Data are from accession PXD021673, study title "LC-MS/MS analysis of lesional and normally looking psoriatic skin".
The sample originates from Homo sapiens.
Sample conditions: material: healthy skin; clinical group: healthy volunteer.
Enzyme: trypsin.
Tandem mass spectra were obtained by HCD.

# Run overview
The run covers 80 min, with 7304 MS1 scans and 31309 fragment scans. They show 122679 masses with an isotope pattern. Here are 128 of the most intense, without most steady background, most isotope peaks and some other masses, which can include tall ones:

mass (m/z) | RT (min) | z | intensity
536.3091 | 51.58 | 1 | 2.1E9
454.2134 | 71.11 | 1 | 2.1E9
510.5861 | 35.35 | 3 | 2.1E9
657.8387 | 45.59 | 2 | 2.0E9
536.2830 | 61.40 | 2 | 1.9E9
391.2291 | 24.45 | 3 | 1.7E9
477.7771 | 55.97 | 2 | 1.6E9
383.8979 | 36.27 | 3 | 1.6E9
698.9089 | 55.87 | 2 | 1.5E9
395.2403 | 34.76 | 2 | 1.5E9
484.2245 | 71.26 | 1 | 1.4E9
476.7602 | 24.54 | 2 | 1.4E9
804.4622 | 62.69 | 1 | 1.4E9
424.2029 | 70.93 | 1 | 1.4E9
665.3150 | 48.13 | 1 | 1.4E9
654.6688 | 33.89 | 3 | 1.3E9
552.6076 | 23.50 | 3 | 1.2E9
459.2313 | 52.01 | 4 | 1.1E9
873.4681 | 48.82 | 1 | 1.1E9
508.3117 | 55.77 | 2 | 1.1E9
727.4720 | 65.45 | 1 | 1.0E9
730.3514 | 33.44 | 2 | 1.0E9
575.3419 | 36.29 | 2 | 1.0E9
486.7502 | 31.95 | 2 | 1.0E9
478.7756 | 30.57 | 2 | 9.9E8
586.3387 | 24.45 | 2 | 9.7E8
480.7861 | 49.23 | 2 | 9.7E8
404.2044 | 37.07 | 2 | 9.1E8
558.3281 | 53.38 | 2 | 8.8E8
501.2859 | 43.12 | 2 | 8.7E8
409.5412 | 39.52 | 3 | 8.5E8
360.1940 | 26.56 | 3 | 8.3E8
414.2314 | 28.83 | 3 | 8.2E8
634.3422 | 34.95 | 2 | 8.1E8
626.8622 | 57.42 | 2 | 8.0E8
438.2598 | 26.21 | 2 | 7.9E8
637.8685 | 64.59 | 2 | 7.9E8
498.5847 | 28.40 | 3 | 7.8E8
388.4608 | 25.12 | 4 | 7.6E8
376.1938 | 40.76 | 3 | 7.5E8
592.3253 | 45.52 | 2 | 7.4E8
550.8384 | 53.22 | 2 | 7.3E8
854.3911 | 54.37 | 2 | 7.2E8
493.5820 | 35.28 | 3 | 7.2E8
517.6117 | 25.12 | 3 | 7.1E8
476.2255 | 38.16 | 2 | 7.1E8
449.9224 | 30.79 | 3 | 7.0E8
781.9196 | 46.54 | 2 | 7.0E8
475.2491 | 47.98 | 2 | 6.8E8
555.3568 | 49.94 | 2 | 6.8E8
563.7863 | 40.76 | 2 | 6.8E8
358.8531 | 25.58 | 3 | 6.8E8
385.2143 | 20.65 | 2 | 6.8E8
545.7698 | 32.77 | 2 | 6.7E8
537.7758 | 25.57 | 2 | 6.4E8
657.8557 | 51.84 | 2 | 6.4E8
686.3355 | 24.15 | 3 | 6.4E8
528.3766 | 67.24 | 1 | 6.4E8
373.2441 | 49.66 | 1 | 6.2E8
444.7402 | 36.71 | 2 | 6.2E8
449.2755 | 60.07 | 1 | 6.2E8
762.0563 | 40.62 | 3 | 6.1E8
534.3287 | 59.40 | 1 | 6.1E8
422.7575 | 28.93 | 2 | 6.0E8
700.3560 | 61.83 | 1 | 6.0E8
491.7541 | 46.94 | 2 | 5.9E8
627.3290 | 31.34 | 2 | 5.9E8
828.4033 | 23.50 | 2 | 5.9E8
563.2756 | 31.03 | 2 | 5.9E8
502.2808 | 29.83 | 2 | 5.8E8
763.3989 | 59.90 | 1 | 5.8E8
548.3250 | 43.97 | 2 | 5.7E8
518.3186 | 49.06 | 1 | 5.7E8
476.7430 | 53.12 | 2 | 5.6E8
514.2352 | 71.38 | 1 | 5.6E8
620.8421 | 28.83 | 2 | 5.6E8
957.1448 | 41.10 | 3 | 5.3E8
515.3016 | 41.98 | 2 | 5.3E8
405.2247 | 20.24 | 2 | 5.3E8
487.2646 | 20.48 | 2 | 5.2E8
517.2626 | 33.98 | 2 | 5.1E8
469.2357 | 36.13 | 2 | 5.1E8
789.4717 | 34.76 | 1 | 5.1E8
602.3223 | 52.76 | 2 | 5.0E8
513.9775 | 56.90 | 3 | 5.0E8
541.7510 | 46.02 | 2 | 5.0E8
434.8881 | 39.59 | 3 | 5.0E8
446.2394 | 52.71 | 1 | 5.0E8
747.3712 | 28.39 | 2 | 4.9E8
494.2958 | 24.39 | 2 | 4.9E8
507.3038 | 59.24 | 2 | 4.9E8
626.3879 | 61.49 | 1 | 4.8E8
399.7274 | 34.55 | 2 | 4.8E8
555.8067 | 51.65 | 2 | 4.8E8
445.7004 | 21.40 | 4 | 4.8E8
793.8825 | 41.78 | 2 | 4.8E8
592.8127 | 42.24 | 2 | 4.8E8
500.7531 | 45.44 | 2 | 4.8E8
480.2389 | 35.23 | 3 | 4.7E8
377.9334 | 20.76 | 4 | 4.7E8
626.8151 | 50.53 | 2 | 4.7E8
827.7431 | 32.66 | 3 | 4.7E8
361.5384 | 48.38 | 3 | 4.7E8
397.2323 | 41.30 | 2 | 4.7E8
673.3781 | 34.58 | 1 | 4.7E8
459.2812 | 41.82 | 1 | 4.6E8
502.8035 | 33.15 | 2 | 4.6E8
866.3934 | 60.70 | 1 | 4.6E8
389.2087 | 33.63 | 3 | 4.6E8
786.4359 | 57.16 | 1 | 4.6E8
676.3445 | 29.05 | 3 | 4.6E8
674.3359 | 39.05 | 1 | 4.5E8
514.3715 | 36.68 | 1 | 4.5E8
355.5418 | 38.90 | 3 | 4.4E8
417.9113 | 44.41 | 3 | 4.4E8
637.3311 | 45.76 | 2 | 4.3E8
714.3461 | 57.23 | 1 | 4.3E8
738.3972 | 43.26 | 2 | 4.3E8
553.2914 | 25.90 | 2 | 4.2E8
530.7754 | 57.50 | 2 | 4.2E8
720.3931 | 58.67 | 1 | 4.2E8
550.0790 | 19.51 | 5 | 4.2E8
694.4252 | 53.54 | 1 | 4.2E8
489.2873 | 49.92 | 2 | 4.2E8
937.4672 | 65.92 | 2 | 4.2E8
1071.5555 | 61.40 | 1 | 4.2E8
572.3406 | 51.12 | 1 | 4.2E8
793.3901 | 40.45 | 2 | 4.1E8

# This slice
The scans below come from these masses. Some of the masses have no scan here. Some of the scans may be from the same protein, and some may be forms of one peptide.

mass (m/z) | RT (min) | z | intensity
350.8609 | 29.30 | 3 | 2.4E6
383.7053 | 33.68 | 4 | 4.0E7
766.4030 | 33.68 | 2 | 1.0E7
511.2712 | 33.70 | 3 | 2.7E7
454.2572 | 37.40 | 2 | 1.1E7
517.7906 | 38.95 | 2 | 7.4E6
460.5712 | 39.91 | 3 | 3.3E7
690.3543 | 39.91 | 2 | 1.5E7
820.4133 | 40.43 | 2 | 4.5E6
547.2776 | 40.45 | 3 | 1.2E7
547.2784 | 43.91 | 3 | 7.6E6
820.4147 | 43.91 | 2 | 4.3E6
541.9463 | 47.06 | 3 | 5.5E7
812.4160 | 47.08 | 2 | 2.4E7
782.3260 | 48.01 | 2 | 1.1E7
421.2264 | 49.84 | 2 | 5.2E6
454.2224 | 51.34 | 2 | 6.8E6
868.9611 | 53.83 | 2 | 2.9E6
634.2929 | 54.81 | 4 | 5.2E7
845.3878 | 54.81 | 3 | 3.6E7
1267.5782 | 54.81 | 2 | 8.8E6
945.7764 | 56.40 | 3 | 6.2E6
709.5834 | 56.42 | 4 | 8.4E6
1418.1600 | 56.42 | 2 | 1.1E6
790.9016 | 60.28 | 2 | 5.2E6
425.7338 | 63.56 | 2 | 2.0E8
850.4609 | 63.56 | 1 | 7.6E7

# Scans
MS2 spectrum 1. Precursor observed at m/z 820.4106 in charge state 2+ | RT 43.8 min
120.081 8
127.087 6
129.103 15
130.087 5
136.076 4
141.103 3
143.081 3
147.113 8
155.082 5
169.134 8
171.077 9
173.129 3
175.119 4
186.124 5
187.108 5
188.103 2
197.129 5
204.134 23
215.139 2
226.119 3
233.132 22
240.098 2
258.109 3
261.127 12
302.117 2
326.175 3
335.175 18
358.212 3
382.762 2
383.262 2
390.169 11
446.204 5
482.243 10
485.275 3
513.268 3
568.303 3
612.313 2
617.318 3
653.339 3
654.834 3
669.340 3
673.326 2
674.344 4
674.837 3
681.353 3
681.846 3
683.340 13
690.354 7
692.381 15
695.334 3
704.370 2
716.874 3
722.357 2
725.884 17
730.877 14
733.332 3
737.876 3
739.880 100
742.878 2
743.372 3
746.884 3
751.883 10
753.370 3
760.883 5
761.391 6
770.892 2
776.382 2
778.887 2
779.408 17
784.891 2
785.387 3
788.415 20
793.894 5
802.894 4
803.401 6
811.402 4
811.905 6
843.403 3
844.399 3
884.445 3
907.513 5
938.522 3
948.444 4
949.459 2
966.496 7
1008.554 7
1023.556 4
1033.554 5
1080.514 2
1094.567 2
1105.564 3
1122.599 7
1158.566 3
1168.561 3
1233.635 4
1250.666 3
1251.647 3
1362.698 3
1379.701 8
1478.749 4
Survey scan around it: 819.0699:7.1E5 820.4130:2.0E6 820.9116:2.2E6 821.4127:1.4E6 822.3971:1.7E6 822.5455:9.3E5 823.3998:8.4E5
Candidates:
  M(ox)IEQNTKSPLFMGK (99%)
Protein: Alpha-1-antitrypsin (SERPINA1, P01009)
Labelled peaks: y2 = 204.134, a2 = 233.132, precursor-CH4SO++ = 788.415, y3 = 335.175, y7 = 779.408, y1-H2O = 129.103, y6 = 692.381, b2 = 261.127, b3 = 390.169, y4 = 482.243, immonium F = 120.081, y1 = 147.113, y12 = 1379.701, y9 = 1008.554, y10 = 1122.599, y12++ = 690.354, precursor-NH3++ = 811.905, y8 = 907.513, b2-CH4SO = 197.129, y2-H2O = 186.124, y1-NH3 = 130.087, y2-NH3 = 187.108, precursor-H2O++ = 811.402, b8 = 948.444, y11-NH3 = 1233.635, y11 = 1250.666, y12-NH3++ = 681.846, y12-H2O++ = 681.353, b7-H2O iso1 = 844.399, b7-H2O = 843.403, y11-NH3++ = 617.318, internal PLF = 358.212, b8-CH4SO = 884.445, y10-NH3 = 1105.564

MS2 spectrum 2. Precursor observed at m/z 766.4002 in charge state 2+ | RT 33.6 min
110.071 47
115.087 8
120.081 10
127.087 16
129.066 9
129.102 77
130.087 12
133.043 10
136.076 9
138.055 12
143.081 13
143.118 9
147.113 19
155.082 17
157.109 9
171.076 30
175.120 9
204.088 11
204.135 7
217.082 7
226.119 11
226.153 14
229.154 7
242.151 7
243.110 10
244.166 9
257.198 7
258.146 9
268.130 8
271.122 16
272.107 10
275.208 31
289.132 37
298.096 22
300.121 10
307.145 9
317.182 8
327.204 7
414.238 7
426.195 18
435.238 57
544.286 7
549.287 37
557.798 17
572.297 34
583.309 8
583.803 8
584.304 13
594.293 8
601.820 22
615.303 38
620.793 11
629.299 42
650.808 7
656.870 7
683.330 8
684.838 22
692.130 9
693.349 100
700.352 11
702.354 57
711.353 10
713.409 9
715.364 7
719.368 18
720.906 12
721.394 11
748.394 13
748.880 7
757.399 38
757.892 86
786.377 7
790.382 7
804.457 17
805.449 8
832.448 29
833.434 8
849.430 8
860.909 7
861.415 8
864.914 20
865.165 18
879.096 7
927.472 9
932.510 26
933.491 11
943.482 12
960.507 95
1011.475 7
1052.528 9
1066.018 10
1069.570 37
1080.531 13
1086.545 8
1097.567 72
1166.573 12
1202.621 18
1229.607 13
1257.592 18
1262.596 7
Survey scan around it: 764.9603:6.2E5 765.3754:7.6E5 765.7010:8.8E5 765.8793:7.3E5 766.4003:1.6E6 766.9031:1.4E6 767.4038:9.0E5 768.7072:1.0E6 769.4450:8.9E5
Candidates:
  RLGMFNIQHC(cam)KK (99%)
Protein: Alpha-1-antitrypsin (SERPINA1, P01009)
Labelled peaks: b11++ = 693.349, b8 = 960.507, precursor-NH3++ = 757.892, y1-H2O = 129.102, b9 = 1097.567, y3 = 435.238, immonium H = 110.071, b10++ = 629.299, precursor-H2O++ = 757.399, internal C(cam)K = 289.132, b9++ = 549.287, a9 = 1069.570, y4 = 572.297, y2 = 275.208, b7 = 832.448, a8 = 932.510, b11-NH3++ = 684.838, internal HC(cam) = 298.096, y1 = 147.113, b10 = 1257.592, b6 = 719.368, a7 = 804.457, a10 = 1229.607, b9-NH3 = 1080.531, b8-NH3 = 943.482, y1-NH3 = 130.087, y5 = 700.352, b10-NH3++ = 620.793, immonium F = 120.081, immonium C(cam) = 133.043, y5-NH3 = 683.330, y2-H2O = 257.198, internal IQ = 242.151

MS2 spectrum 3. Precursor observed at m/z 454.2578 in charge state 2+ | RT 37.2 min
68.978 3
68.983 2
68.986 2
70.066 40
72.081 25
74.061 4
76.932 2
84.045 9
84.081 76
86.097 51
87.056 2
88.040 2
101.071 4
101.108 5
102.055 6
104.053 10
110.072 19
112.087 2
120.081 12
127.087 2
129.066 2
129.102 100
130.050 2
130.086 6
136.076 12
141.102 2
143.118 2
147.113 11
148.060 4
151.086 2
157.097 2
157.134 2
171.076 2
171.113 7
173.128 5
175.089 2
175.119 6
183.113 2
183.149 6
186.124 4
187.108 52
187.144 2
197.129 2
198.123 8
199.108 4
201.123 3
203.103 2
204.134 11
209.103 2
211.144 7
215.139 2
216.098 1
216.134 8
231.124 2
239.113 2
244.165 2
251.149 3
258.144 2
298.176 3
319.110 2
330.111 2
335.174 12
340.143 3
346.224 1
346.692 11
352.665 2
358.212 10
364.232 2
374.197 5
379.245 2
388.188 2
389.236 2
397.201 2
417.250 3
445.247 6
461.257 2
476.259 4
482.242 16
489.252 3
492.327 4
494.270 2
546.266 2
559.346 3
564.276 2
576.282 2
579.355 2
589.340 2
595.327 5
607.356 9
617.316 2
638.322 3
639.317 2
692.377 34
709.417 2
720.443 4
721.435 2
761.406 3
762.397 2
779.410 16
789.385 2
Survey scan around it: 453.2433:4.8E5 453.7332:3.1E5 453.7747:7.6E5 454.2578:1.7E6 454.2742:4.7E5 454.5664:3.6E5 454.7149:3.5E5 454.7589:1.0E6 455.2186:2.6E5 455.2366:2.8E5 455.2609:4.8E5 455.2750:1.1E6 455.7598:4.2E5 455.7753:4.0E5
Compared with scan 1, this peptide measures about 732.31 Da lighter. Recurring here: scan 1's y1, y2, y3, y4, y6 and y7. Shifted by that mass: scan 1's b8 to 216.134 (b2 here).
Candidates:
  KSPLFMGK (99%)
Protein: Alpha-1-antitrypsin (SERPINA1, P01009)
Labelled peaks: y1-H2O = 129.102, immonium K-NH3 = 84.081, y2-NH3 = 187.108, immonium L/I = 86.097, immonium P = 70.066, y6 = 692.377, y4 = 482.242, y7 = 779.410, y3 = 335.174, immonium F = 120.081, y1 = 147.113, y2 = 204.134, y6++ = 346.692, internal PLF = 358.212, immonium M = 104.053, b2 = 216.134, b2-H2O = 198.123, internal PL = 211.144, y1-NH3 = 130.086, internal PL-CO = 183.149, precursor-H2O++ = 445.247, y5 = 595.327, a1 = 101.108, b2-NH3 = 199.108, y2-H2O = 186.124, internal SPL = 298.176, internal PLFM = 489.252, b7 = 761.406

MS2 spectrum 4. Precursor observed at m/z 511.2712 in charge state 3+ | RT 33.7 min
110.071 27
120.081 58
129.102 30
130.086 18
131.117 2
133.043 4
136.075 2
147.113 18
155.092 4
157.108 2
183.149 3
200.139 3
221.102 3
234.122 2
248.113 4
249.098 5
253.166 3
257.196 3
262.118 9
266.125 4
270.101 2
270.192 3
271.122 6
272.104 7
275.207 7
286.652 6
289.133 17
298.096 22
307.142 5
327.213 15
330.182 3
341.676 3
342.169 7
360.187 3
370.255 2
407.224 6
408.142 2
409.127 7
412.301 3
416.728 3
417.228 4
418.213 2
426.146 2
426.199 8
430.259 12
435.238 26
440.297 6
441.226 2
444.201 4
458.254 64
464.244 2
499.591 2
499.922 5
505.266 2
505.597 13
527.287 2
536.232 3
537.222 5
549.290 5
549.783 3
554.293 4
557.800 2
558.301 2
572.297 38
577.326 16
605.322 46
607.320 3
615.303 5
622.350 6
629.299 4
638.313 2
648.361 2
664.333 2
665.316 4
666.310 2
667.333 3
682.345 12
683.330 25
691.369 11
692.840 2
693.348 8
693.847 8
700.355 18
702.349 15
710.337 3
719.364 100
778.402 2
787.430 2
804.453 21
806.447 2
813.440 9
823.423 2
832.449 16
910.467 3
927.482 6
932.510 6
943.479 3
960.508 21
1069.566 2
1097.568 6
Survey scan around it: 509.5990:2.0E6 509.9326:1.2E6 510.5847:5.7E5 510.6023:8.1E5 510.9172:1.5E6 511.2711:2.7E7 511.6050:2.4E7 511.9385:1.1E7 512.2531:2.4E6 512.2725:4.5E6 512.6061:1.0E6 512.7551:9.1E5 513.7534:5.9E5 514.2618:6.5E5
The same neutral mass as scan 2, at another charge and at about the same time. The peaks in common include that scan's b9++, b10++, b11++, y1, y2, y3, y4 and y5.
Candidates:
  RLGMFNIQHC(cam)KK (99%)
Protein: Alpha-1-antitrypsin (SERPINA1, P01009)
Labelled peaks: b6 = 719.364, b4 = 458.254, immonium F = 120.081, b5 = 605.322, y4 = 572.297, y1-H2O = 129.102, immonium H = 110.071, y3 = 435.238, y5-NH3 = 683.330, internal HC(cam) = 298.096, a7 = 804.453, b8 = 960.508, y1-NH3 = 130.086, y1 = 147.113, y5 = 700.355, internal C(cam)K = 289.133, b7 = 832.449, a5 = 577.326, b3 = 327.213, precursor-NH3+++ = 505.597, a4 = 430.259, a6 = 691.369, y6 = 813.440, internal FN = 262.118, b11++ iso1 = 693.847, b11++ = 693.348, y5-NH3++ = 342.169, y2 = 275.207, y6++ = 407.224, y7 = 927.482, b9 = 1097.568, y4++ = 286.652, a8 = 932.510, b9++ = 549.290, b10++ = 629.299, y3-H2O = 417.228, internal QH = 266.125, immonium C(cam) = 133.043, b6++ = 360.187, b8-NH3 = 943.479, b2 = 270.192, b2-NH3 = 253.166, y2-H2O = 257.196, b7++ = 416.728, a9 = 1069.566, internal FN-CO = 234.122, y7++ = 464.244, internal HC(cam)-CO = 270.101, precursor-H2O+++ = 505.266, b4-NH3 = 441.226, y3-NH3 = 418.213

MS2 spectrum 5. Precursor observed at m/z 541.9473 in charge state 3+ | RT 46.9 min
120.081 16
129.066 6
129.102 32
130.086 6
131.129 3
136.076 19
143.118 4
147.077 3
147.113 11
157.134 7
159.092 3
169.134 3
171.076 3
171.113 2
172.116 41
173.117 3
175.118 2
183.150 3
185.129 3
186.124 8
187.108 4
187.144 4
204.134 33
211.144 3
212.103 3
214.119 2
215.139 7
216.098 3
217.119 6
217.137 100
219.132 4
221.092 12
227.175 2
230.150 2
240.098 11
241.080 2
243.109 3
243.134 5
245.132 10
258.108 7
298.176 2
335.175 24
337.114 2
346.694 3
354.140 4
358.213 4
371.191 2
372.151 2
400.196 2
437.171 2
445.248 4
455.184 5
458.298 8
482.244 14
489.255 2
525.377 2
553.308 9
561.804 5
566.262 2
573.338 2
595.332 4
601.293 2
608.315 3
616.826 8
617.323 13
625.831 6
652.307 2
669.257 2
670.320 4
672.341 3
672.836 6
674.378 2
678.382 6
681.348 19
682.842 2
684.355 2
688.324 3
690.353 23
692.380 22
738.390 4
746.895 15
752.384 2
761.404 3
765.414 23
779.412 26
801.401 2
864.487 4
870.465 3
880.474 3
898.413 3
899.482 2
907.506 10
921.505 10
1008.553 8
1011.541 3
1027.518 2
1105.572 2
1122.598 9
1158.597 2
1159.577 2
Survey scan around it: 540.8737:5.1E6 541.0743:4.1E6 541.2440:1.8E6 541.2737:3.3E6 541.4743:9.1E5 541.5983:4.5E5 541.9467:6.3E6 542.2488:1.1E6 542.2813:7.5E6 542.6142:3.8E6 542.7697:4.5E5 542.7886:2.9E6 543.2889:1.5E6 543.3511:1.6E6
Against scan 1, the neutral mass is about 15.99 Da lighter. Recurring here: that scan's y3, y4, y6, y7, y8, y9, y10 and y12++.
Candidates:
  MIEQNTKSPLFMGK (99%)
Protein: Alpha-1-antitrypsin (SERPINA1, P01009)
Labelled peaks: a2 = 217.137, y2 = 204.134, y1-H2O = 129.102, y7 = 779.412, y3 = 335.175, y12++ = 690.353, y6 = 692.380, y12-H2O++ = 681.348, immonium F = 120.081, y13++ = 746.895, y4 = 482.244, y11-NH3++ = 617.323, y1 = 147.113, internal EQ-H2O = 240.098, y8 = 907.506, b2 = 245.132, y10 = 1122.598, y2-H2O = 186.124, y9 = 1008.553, y11-H2O++ = 616.826, internal EQ = 258.108, internal IE-CO = 215.139, y1-NH3 = 130.086, y11++ = 625.831, y10++ = 561.804, internal IE = 243.134, internal EQN-H2O = 354.140, internal PLF = 358.213, y2-NH3 = 187.108, y8-H2O++ = 445.248, y5 = 595.332, y6++ = 346.694, internal PL = 211.144, internal PL-CO = 183.150, internal NT = 216.098, internal QN = 243.109, y7-H2O = 761.404, y10-NH3 = 1105.572, internal TK = 230.150, internal IEQ = 371.191, internal EQN = 372.151, internal SPL = 298.176, internal PLFM = 489.255

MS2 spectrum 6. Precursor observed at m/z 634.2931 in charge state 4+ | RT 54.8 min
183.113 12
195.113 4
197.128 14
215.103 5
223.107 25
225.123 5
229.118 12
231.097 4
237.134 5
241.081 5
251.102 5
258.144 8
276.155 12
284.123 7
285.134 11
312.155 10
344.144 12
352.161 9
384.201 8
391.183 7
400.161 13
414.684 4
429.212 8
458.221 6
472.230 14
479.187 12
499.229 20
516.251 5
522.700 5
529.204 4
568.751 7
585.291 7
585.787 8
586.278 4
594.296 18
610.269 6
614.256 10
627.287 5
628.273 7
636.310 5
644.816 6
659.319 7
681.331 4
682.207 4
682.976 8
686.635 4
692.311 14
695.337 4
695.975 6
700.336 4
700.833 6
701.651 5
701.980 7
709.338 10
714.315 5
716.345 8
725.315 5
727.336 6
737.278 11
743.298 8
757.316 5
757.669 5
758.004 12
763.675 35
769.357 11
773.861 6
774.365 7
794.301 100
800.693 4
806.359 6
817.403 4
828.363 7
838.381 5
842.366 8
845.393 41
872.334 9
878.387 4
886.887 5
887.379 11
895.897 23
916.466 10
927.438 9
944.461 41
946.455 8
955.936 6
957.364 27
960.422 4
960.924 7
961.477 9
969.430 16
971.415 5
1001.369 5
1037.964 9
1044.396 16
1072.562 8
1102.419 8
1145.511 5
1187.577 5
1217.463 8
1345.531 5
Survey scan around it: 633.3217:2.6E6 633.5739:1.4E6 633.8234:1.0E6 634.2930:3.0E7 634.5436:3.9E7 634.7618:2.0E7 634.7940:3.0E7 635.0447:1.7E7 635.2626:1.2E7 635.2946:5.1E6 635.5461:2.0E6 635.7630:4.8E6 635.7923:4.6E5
Candidates:
  WERPFEVKDTEEEDFHVDQV (99%)
Protein: Alpha-1-antitrypsin (SERPINA1, P01009)
Labelled peaks: b7 = 944.461, b6 = 845.393, b18+++ = 763.675, b14++ = 895.897, internal DFHV = 499.229, b9++ = 594.296, b15++ = 969.430, b16+++ = 692.311, b3 = 472.230, internal DFH = 400.161, y2-NH3 = 229.118, y3-NH3 = 344.144, b14-NH3++ = 887.379, b11++ = 709.338, a7 = 916.466, internal HVD = 352.161, b7-NH3 = 927.438, b16++ = 1037.964, y7-NH3 = 842.366, internal FHV = 384.201, b9-NH3++ = 585.787, b8 = 1072.562, b5 = 716.345, b15-NH3++ = 960.924, b12++ iso1 = 774.365, b6-NH3 = 828.363, b9-H2O++ = 585.291, b19+++ = 806.359, b12++ = 773.861, b10++ = 644.816, b11-NH3++ = 700.833, y6-NH3 = 727.336, y8-NH3 = 971.415, b13++ = 838.381, b9 = 1187.577, b14-H2O++ = 886.887, b10-NH3++ = 636.310, b15-H2O++ = 960.422, internal EDFH = 529.204, a6 = 817.403, b11-H2O++ = 700.336, b6-NH3++ = 414.684

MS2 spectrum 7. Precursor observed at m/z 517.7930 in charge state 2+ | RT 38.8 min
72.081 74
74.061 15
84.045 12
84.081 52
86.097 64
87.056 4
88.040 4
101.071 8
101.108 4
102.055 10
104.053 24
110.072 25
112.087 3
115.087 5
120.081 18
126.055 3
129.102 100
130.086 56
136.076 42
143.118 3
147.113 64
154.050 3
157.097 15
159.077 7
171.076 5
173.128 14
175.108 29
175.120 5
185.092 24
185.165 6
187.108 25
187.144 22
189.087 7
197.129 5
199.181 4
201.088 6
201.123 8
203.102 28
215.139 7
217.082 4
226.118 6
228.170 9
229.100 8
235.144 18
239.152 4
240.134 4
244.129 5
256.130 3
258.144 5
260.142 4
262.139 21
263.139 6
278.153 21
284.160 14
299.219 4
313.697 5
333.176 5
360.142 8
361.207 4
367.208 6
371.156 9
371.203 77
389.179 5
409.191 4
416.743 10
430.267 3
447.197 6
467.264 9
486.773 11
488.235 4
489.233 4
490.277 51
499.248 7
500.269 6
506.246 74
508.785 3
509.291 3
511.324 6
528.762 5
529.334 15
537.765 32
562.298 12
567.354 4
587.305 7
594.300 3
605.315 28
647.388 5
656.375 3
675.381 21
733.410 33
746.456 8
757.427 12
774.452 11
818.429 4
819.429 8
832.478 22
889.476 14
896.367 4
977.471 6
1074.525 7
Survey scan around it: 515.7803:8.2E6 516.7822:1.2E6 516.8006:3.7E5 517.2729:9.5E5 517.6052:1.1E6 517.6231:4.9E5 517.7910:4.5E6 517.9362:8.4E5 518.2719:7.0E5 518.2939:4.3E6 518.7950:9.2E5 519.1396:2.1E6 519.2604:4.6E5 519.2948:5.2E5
Candidates:
  TTVKVPMMK (99%)
Protein: Alpha-1-antitrypsin (SERPINA1, P01009)
Labelled peaks: y1-H2O = 129.102, immonium V = 72.081, y4 = 506.246, y1 = 147.113, y1-NH3 = 130.086, immonium K-NH3 = 84.081, y6 = 733.410, a2 = 175.108, b2 = 203.102, y5 = 605.315, b2-H2O = 185.092, immonium M = 104.053, y7 = 832.478, y2 = 278.153, b5 = 529.334, a1 = 74.061, b3-H2O = 284.160, b7 = 757.427, y7++ = 416.743, y8++ = 467.264, internal PMM = 360.142, y6++ = 367.208, b5-H2O = 511.324, b6++ = 313.697, y3 = 409.191, y2-H2O = 260.142, immonium K = 101.108, y4-H2O = 488.235, precursor-H2O++ iso1 = 509.291, b4 = 430.267, precursor-H2O++ = 508.785

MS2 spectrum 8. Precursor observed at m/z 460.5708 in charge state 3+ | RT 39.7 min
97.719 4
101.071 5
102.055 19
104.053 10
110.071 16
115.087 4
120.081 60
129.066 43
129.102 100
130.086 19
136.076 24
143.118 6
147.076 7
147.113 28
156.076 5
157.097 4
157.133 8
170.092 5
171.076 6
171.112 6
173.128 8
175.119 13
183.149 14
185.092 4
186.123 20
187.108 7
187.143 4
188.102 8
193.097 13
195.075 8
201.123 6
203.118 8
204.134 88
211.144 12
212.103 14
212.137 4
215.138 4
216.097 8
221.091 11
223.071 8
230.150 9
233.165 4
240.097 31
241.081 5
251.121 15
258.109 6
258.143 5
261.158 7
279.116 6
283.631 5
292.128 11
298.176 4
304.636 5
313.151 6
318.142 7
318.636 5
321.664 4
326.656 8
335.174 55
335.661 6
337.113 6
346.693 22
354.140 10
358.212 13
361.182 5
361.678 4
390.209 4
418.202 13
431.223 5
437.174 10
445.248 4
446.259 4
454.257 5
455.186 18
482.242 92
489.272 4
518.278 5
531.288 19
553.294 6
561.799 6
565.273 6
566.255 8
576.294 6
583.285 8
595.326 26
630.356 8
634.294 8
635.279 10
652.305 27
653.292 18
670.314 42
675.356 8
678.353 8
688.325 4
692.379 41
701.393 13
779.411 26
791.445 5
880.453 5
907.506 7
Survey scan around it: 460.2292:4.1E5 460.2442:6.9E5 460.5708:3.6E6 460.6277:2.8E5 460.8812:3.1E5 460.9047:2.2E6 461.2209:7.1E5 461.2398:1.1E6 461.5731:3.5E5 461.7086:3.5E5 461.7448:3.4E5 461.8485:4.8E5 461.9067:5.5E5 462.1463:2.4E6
Against scan 5, the neutral mass is about 244.13 Da lighter. The peaks in common include that scan's y3, y4, y5, y6, y6++, y7, y8 and y10++.
Candidates:
  EQNTKSPLFMGK (99%)
Protein: Alpha-1-antitrypsin (SERPINA1, P01009)
Labelled peaks: y1-H2O = 129.102, y4 = 482.242, y2 = 204.134, immonium F = 120.081, y3 = 335.174, b6-H2O = 670.314, y6 = 692.379, b2-H2O = 240.097, y1 = 147.113, y7 = 779.411, y5 = 595.326, y6++ = 346.693, y2-H2O = 186.123, a1 = 102.055, y1-NH3 = 130.086, b4-H2O = 455.186, internal FM-CO = 251.121, internal PL-CO = 183.149, internal PLF = 358.212, internal PL = 211.144, immonium M = 104.053, b3-H2O = 354.140, internal TK = 230.150, y6-NH3 = 675.356, b5-H2O = 583.285, internal NT = 216.097, internal NT-CO = 188.102, y2-NH3 = 187.108, y8 = 907.506, internal LF = 261.158, y10++ = 561.799, b2 = 258.109, internal FM = 279.116, b6-H2O++ = 335.661, b2-NH3 = 241.081, y8++ = 454.257, internal NTKS = 431.223, b8-H2O = 880.453, immonium Q = 101.071, internal SP = 185.092, y7++ = 390.209, internal SPL = 298.176, internal SP-CO = 157.097, b6 = 688.325, internal LF-CO = 233.165, y8-H2O++ = 445.248

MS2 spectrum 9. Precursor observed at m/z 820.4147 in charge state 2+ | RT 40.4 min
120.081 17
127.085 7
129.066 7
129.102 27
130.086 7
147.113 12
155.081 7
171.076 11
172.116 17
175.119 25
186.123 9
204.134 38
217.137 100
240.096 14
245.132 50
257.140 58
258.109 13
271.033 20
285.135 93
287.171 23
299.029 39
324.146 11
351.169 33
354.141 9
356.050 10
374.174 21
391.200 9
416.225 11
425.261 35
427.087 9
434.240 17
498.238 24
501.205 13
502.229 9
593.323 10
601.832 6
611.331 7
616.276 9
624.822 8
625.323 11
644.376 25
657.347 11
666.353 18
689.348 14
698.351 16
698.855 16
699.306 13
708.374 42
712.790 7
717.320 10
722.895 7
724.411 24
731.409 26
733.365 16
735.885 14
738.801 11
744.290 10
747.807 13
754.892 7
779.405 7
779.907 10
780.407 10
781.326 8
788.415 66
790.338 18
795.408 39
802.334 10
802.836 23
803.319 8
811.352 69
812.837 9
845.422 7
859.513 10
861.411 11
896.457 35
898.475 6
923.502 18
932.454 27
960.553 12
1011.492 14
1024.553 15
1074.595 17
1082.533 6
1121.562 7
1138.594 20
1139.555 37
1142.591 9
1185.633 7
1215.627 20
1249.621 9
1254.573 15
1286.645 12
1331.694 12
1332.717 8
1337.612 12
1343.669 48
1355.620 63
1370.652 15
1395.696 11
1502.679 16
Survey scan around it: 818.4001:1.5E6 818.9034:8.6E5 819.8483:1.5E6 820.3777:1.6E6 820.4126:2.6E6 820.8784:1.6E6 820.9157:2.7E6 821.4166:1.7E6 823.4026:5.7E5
Against scan 5, this peptide measures about 15.99 Da heavier. Shared peaks include that scan's b2, y1 and y2. Shifted by that mass: scan 5's y3 to 351.169, y4 to 498.238, y6 to 708.374, y7 to 795.408, y8 to 923.502.
Candidates:
  MIEQNTKSPLFM(ox)GK (99%)
Protein: Alpha-1-antitrypsin (SERPINA1, P01009)
Labelled peaks: a2 = 217.137, precursor-CH4SO++ = 788.415, b2 = 245.132, y6 = 708.374, y7 = 795.408, y2 = 204.134, y3 = 351.169, b8 = 932.454, y1-H2O = 129.102, y7-CH4SO = 731.409, y6-CH4SO = 644.376, y4 = 498.238, y3-CH4SO = 287.171, b3 = 374.174, y10 = 1138.594, y12-CH4SO++ = 666.353, y8 = 923.502, immonium F = 120.081, y10-CH4SO = 1074.595, y4-CH4SO = 434.240, y12++ iso1 = 698.855, y12++ = 698.351, y9 = 1024.553, y12-H2O++ = 689.348, b9-H2O = 1011.492, b6-H2O = 699.306, y1 = 147.113, y12-CH4SO = 1331.694, y9-CH4SO = 960.553, y12 = 1395.696, y11-NH3++ = 625.323, b6 = 717.320, y2-H2O = 186.123, b10 = 1142.591, b4 = 502.229, y11-NH3 = 1249.621, b5 = 616.276, y11-H2O++ = 624.822, b7 = 845.422, y13++ = 754.892, y13-CH4SO++ = 722.895, y1-NH3 = 130.086, y10-NH3 = 1121.562

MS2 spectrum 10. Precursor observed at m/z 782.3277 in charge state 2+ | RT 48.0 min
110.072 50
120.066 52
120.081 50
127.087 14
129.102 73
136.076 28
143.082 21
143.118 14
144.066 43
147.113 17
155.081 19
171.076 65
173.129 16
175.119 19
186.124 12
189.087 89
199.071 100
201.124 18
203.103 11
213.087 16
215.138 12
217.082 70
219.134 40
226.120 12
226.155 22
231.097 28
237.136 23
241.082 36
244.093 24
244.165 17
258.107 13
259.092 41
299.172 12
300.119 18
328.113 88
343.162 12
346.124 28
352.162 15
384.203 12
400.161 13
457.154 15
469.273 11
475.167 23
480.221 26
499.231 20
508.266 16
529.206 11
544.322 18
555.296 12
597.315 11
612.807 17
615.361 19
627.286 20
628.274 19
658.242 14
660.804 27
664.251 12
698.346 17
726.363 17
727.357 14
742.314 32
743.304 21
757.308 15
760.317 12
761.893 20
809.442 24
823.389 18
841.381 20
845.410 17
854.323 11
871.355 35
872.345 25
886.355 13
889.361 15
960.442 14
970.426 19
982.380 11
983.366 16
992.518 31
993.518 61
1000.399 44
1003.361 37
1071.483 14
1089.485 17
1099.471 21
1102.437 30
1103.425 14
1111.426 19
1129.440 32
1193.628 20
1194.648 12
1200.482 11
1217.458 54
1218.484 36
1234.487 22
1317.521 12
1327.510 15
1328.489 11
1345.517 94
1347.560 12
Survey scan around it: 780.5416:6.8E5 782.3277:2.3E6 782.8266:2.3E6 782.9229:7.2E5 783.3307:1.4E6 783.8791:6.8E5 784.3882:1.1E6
Candidates:
  DTEEEDFHVDQVT (99%)
Protein: Alpha-1-antitrypsin (SERPINA1, P01009)
Labelled peaks: b2-H2O = 199.071, b11 = 1345.517, a2 = 189.087, b3-H2O = 328.113, b2 = 217.082, b10 = 1217.458, y1 = 120.066, immonium F = 120.081, immonium H = 110.072, y2 = 219.134, b8 = 1003.361, b9 = 1102.437, b3 = 346.124, internal HVDQ = 480.221, b4 = 475.167, internal DFHV = 499.231, y2-H2O = 201.124, y6 = 698.346, y7 = 845.410, y9 = 1089.485, b4-H2O = 457.154, internal HVD = 352.162, b11-H2O = 1327.510, y8 = 960.442, y9-H2O = 1071.483, internal DFH = 400.161, internal VDQ = 343.162, internal FHV = 384.203, b11-H2O++ = 664.251, a11 = 1317.521, y11 = 1347.560, internal EDFH = 529.206, b11-NH3 = 1328.489

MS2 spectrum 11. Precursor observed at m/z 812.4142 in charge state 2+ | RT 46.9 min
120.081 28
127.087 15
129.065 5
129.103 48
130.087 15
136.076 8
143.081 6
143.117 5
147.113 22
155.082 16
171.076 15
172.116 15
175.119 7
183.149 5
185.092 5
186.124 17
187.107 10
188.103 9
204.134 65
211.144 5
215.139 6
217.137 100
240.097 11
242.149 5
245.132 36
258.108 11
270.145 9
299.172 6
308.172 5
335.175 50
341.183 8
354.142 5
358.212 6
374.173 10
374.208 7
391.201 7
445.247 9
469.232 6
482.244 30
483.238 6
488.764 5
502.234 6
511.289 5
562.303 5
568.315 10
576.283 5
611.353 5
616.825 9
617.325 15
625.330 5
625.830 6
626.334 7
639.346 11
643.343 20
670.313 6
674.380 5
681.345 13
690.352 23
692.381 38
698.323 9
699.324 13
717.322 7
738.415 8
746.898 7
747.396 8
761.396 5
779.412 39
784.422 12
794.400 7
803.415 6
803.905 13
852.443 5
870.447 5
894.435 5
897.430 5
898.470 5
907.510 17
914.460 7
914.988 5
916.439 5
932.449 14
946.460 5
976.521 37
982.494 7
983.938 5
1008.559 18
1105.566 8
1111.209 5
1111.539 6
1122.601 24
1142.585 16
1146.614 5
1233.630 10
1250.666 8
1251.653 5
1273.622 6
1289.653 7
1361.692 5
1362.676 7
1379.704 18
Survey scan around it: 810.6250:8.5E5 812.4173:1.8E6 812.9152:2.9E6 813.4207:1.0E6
Same neutral mass as scan 5, in a different charge state and at about the same time. The peaks in common include that scan's y6, y7, y8, y9, y10, y11++, y12++ and y13++.
Candidates:
  MIEQNTKSPLFMGK (99%)
Protein: Alpha-1-antitrypsin (SERPINA1, P01009)
Labelled peaks: a2 = 217.137, y2 = 204.134, y3 = 335.175, y1-H2O = 129.103, y7 = 779.412, y6 = 692.381, b2 = 245.132, y4 = 482.244, immonium F = 120.081, y10 = 1122.601, y12++ = 690.352, y1 = 147.113, y12 = 1379.704, y9 = 1008.559, y8 = 907.510, y2-H2O = 186.124, b10 = 1142.585, y11-NH3++ = 617.325, y1-NH3 = 130.087, b8 = 932.449, b6-H2O = 699.324, precursor-NH3++ = 803.905, y12-H2O++ = 681.345, internal EQ-H2O = 240.097, internal EQ = 258.108, y2-NH3 = 187.107, y11-NH3 = 1233.630, b3 = 374.173, y8-H2O++ = 445.247, y11-H2O++ = 616.825, y13++ iso1 = 747.396, y11 = 1250.666, y10-NH3 = 1105.566, y13++ = 746.898, b6 = 717.322, y12-NH3 = 1362.676, y11++ iso1 = 626.334, b11 = 1289.653, precursor-H2O++ = 803.415, internal PLF = 358.212, y11++ = 625.830, b4 = 502.234, internal PL-CO = 183.149, y7-H2O = 761.396, internal PL = 211.144, y12-H2O = 1361.692, internal SP = 185.092

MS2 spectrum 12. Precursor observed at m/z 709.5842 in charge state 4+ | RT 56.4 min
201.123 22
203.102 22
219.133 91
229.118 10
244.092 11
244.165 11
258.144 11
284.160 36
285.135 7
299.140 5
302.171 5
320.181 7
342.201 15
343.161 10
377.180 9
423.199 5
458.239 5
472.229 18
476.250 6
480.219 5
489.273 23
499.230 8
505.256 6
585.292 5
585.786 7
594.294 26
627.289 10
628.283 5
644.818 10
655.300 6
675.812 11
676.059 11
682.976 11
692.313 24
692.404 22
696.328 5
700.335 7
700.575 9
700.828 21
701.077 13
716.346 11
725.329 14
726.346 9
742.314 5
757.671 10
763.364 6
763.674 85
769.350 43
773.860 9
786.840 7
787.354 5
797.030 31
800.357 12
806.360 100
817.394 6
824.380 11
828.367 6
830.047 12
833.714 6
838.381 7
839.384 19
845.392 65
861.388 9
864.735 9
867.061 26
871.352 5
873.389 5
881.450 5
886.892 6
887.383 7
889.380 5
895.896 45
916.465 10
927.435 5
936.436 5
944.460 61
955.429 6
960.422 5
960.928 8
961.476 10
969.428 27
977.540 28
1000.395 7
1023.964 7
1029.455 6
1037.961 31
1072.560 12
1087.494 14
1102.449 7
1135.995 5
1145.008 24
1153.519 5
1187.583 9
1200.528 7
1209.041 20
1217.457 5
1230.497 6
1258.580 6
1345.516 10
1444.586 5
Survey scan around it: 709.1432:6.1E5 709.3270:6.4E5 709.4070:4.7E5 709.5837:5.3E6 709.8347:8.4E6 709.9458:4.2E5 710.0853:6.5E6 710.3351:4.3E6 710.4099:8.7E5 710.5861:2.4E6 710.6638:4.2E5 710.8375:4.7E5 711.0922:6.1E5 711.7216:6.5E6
Relative to scan 6, this peptide measures about 301.16 Da heavier. Recurring here: scan 6's b12++, b13++, b14++, b15++, b16++, b16+++, b18+++ and b19+++.
Candidates:
  WERPFEVKDTEEEDFHVDQVTTV (99%)
Protein: Alpha-1-antitrypsin (SERPINA1, P01009)
Labelled peaks: b19+++ = 806.360, y2 = 219.133, b18+++ = 763.674, b6 = 845.392, b7 = 944.460, b14++ = 895.896, b16++ = 1037.961, b15++ = 969.428, b9++ = 594.294, b18++ = 1145.008, b16+++ = 692.313, internal TT = 203.102, y2-H2O = 201.123, b11-NH3++ = 700.828, b19++ = 1209.041, b20+++ = 839.384, b3 = 472.229, b17++ = 1087.494, b17+++ = 725.329, b8 = 1072.560, internal DQ = 244.092, b5 = 716.346, a7 = 916.465, b10++ = 644.818, internal VDQ = 343.161, internal EV = 229.118, b12++ = 773.860, b9 = 1187.583, b15-H2O++ iso1 = 960.928, internal DFHV = 499.230, y3 = 320.181, b14-NH3++ = 887.383, internal FH = 285.135, b11-H2O++ = 700.335, b13++ = 838.381, b19-NH3++ = 1200.528, b9-NH3++ = 585.786, b14-H2O++ = 886.892, b16-NH3++ = 1029.455, a6 = 817.394, b20++ = 1258.580, b6-NH3 = 828.367, b15-H2O++ = 960.422, b6++ = 423.199, y3-H2O = 302.171, internal HVDQ = 480.219, b9-H2O++ = 585.292, b7-NH3 = 927.435, b18-H2O++ = 1135.995

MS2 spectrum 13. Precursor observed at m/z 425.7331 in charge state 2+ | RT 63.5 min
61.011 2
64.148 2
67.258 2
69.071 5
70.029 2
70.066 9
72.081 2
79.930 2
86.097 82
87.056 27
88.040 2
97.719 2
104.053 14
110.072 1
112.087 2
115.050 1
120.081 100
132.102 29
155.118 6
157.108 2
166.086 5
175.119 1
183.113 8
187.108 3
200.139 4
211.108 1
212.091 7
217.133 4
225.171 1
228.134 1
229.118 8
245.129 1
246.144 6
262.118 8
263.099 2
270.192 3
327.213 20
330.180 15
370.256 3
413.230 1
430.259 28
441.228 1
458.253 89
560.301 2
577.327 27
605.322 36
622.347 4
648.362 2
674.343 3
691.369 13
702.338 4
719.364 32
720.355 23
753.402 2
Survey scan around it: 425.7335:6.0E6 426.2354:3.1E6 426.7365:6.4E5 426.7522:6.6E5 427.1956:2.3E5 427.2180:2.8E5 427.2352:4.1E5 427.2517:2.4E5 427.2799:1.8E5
Against scan 4, this peptide measures about 681.34 Da lighter. The peaks in common include that scan's b2, b3, b4, b5 and b6. Moved by the same mass: scan 4's y6 to 132.102 (y1 here), y7 to 246.144 (y2 here).
Candidates:
  RLGMFNI (98%)
Protein: Alpha-1-antitrypsin (SERPINA1, P01009)
Labelled peaks: immonium F = 120.081, b4 = 458.253, immonium L/I = 86.097, b5 = 605.322, b6 = 719.364, y1 = 132.102, a4 = 430.259, immonium N = 87.056, a5 = 577.327, b3 = 327.213, immonium M = 104.053, a6 = 691.369, y2-NH3 = 229.118, internal FN = 262.118, y2 = 246.144, b6-NH3 = 702.338, b2 = 270.192, immonium R-NH3 = 112.087, y2-H2O = 228.134, b4-NH3 = 441.228

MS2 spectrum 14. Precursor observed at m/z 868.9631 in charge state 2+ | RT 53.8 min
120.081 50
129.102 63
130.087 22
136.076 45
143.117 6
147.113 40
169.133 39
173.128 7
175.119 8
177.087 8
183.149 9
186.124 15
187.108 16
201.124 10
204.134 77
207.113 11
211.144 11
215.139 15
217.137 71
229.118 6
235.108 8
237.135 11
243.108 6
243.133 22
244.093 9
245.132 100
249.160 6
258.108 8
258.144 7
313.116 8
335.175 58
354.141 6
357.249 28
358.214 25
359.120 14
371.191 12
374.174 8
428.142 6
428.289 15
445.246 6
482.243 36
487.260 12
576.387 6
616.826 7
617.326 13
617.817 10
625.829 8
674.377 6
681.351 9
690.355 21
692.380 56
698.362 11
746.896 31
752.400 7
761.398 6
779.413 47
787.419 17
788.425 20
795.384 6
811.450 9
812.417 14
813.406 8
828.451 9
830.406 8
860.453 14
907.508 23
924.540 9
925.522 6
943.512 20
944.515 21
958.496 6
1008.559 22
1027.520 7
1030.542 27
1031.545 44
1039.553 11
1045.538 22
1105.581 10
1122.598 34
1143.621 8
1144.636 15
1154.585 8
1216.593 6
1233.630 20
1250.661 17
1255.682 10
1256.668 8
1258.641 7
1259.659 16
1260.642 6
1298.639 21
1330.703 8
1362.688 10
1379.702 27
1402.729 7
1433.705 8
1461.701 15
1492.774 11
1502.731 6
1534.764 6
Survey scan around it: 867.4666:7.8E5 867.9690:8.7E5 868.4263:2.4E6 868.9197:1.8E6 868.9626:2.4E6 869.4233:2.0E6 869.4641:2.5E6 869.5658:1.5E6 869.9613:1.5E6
Compared with scan 5, this peptide measures about 113.09 Da heavier. Recurring here: scan 5's y6, y7, y8, y9, y10, y11++, y12++ and y13++. Shifted by that mass: scan 5's b2 to 358.214 (b3 here).
Candidates:
  LMIEQNTKSPLFMGK (90%)
Protein: Alpha-1-antitrypsin (SERPINA1, P01009)
Labelled peaks: b2 = 245.132, y2 = 204.134, a2 = 217.137, y1-H2O = 129.102, y3 = 335.175, y6 = 692.380, immonium F = 120.081, y7 = 779.413, y1 = 147.113, y4 = 482.243, y10 = 1122.598, y13++ = 746.896, y12 = 1379.702, b3 = 358.214, y8 = 907.508, y1-NH3 = 130.087, internal IE = 243.133, y9 = 1008.559, b9 = 1045.538, y12++ = 690.355, y11-NH3 = 1233.630, y11 = 1250.661, y2-NH3 = 187.108, internal IE-CO = 215.139, y2-H2O = 186.124, y14++ = 812.417, precursor-NH3++ = 860.453, y11-NH3++ = 617.326, b4 = 487.260, internal IEQ = 371.191, y13 = 1492.774, internal PL = 211.144, y10-NH3 = 1105.581, b11 = 1255.682, internal PL-CO = 183.149, y12-H2O++ = 681.351, internal MIE = 374.174, y11++ = 625.829, internal EQ = 258.108, b7 = 830.406, b9-H2O = 1027.520, b12 = 1402.729, y11-H2O++ = 616.826, internal QN = 243.108, internal SPLF = 445.246, y7-H2O = 761.398, b8 = 958.496

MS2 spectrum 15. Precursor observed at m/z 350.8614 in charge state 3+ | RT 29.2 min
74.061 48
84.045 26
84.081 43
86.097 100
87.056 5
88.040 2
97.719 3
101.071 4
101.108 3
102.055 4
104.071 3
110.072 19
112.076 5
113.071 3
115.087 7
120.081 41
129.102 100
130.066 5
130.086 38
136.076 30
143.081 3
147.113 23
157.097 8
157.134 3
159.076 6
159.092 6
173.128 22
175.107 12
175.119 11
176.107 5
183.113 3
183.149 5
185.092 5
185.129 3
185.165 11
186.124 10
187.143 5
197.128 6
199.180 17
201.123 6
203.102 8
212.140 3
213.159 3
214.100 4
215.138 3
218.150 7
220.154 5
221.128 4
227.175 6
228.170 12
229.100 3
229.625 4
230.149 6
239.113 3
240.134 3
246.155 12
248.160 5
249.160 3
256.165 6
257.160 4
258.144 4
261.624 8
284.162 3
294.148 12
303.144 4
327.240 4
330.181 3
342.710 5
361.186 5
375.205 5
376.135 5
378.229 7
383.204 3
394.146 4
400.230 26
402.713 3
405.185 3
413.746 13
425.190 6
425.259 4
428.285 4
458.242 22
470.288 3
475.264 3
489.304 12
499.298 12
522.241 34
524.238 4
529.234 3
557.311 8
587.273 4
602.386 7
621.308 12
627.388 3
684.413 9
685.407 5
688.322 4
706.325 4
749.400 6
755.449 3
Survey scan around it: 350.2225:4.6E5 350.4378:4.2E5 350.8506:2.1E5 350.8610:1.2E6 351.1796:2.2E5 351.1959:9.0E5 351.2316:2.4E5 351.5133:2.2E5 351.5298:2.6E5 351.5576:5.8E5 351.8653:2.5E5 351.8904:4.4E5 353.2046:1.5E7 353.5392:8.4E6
Against scan 7, the neutral mass is about 15.99 Da heavier. Shared peaks include that scan's b2 and y1. Moved by the same mass: that scan's y2 to 294.148, y3 to 425.190, y4 to 522.241, y5 to 621.308, y6 to 749.400.
Candidates:
  TTVKVPMM(ox)K (95%)
Protein: Alpha-1-antitrypsin (SERPINA1, P01009)
Labelled peaks: y1-H2O = 129.102, y1++ = 74.061, immonium K-NH3 = 84.081, y1-NH3 = 130.086, y4 = 522.241, y1 = 147.113, y4-CH4SO = 458.242, a2 = 175.107, y5 = 621.308, y2 = 294.148, y4++ = 261.624, y5-CH4SO = 557.311, b2 = 203.102, y2-CH4SO = 230.149, b5-H2O++ = 256.165, y6 = 749.400, y3 = 425.190, y6++ = 375.205, y6-CH4SO = 685.407, internal PMM(ox) = 376.135, b2-H2O = 185.092, internal VKV = 327.240, internal TVKV = 428.285, y4-CH4SO++ = 229.625, b3-H2O = 284.162, y8++ = 475.264, immonium K = 101.108

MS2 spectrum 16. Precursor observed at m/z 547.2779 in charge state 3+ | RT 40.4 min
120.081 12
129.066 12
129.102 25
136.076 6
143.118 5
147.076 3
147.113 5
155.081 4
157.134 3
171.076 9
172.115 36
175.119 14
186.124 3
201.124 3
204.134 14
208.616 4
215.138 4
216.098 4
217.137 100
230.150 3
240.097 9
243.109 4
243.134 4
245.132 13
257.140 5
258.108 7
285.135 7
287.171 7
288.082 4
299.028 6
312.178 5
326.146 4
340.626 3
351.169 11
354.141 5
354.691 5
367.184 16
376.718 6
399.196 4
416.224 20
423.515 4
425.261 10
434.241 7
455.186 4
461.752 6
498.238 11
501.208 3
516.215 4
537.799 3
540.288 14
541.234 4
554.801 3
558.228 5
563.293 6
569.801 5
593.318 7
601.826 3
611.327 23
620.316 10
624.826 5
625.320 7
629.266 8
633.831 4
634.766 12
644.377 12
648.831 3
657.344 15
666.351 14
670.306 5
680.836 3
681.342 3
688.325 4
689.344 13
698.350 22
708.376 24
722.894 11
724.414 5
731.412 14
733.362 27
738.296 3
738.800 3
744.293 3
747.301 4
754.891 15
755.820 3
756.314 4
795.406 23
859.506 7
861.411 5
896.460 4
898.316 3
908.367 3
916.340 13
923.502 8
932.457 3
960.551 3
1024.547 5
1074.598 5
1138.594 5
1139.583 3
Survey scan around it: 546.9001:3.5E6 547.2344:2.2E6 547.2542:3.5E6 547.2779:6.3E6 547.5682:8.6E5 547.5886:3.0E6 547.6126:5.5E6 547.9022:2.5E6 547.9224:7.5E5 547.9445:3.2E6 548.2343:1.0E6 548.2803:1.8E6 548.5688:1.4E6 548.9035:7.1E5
Same neutral mass as scan 9, at another charge and at about the same time. Recurring here: scan 9's y4, y6, y7, y8, y9, y10, y12++ and y13++.
Candidates:
  MIEQNTKSPLFM(ox)GK (99%)
Protein: Alpha-1-antitrypsin (SERPINA1, P01009)
Labelled peaks: a2 = 217.137, y1-H2O = 129.102, y6 = 708.376, y5 = 611.327, y7 = 795.406, y12++ = 698.350, y13++ = 754.891, y12-CH4SO++ = 666.351, y7-CH4SO = 731.412, y2 = 204.134, b2 = 245.132, y12-H2O++ = 689.344, y6-CH4SO = 644.377, immonium F = 120.081, y3 = 351.169, y4 = 498.238, y13-CH4SO++ = 722.894, y8 = 923.502, y11-NH3++ = 625.320, y4-CH4SO = 434.241, y8-CH4SO = 859.506, y3-CH4SO = 287.171, y6++ = 354.691, y10 = 1138.594, y11-H2O++ = 624.826, y1 = 147.113, y10++ = 569.801, y10-CH4SO = 1074.598, y9 = 1024.547, y11++ = 633.831, b8 = 932.457, y2-H2O = 186.124, y9-CH4SO = 960.551, y11-CH4SO++ = 601.826, y10-CH4SO++ = 537.799

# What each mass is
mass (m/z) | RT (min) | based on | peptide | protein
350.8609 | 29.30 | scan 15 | TTVKVPMM(ox)K | SERPINA1
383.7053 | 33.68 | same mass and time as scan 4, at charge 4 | RLGMFNIQHC(cam)KK | SERPINA1
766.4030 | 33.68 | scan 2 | RLGMFNIQHC(cam)KK | SERPINA1
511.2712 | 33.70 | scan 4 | RLGMFNIQHC(cam)KK | SERPINA1
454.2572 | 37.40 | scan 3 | KSPLFMGK | SERPINA1
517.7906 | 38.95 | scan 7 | TTVKVPMMK | SERPINA1
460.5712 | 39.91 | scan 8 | EQNTKSPLFMGK | SERPINA1
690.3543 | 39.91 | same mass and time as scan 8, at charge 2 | EQNTKSPLFMGK | SERPINA1
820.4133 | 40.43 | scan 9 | MIEQNTKSPLFM(ox)GK | SERPINA1
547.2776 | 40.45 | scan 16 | MIEQNTKSPLFM(ox)GK | SERPINA1
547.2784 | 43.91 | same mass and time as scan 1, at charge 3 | M(ox)IEQNTKSPLFMGK | SERPINA1
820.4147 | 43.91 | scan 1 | M(ox)IEQNTKSPLFMGK | SERPINA1
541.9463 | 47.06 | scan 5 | MIEQNTKSPLFMGK | SERPINA1
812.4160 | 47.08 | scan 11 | MIEQNTKSPLFMGK | SERPINA1
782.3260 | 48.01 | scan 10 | DTEEEDFHVDQVT | SERPINA1
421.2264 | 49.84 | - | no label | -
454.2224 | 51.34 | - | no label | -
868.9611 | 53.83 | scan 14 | LMIEQNTKSPLFMGK | SERPINA1
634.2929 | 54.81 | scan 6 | WERPFEVKDTEEEDFHVDQV | SERPINA1
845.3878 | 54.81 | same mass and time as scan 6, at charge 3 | WERPFEVKDTEEEDFHVDQV | SERPINA1
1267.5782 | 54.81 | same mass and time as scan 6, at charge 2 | WERPFEVKDTEEEDFHVDQV | SERPINA1
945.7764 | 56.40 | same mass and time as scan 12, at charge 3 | WERPFEVKDTEEEDFHVDQVTTV | SERPINA1
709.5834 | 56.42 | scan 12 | WERPFEVKDTEEEDFHVDQVTTV | SERPINA1
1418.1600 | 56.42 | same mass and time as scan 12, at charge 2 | WERPFEVKDTEEEDFHVDQVTTV | SERPINA1
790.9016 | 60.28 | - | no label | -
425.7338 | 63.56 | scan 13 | RLGMFNI | SERPINA1
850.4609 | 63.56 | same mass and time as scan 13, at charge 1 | RLGMFNI | SERPINA1

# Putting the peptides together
- Scans 1, 2, 3, 4, 5, 6, 7, 8, 9, 10, 11, 12, 13, 14, 15 and 16: 10 peptides of Alpha-1-antitrypsin (SERPINA1, P01009). These scans cover residues 218-258 and 397-411 of its 418 residues.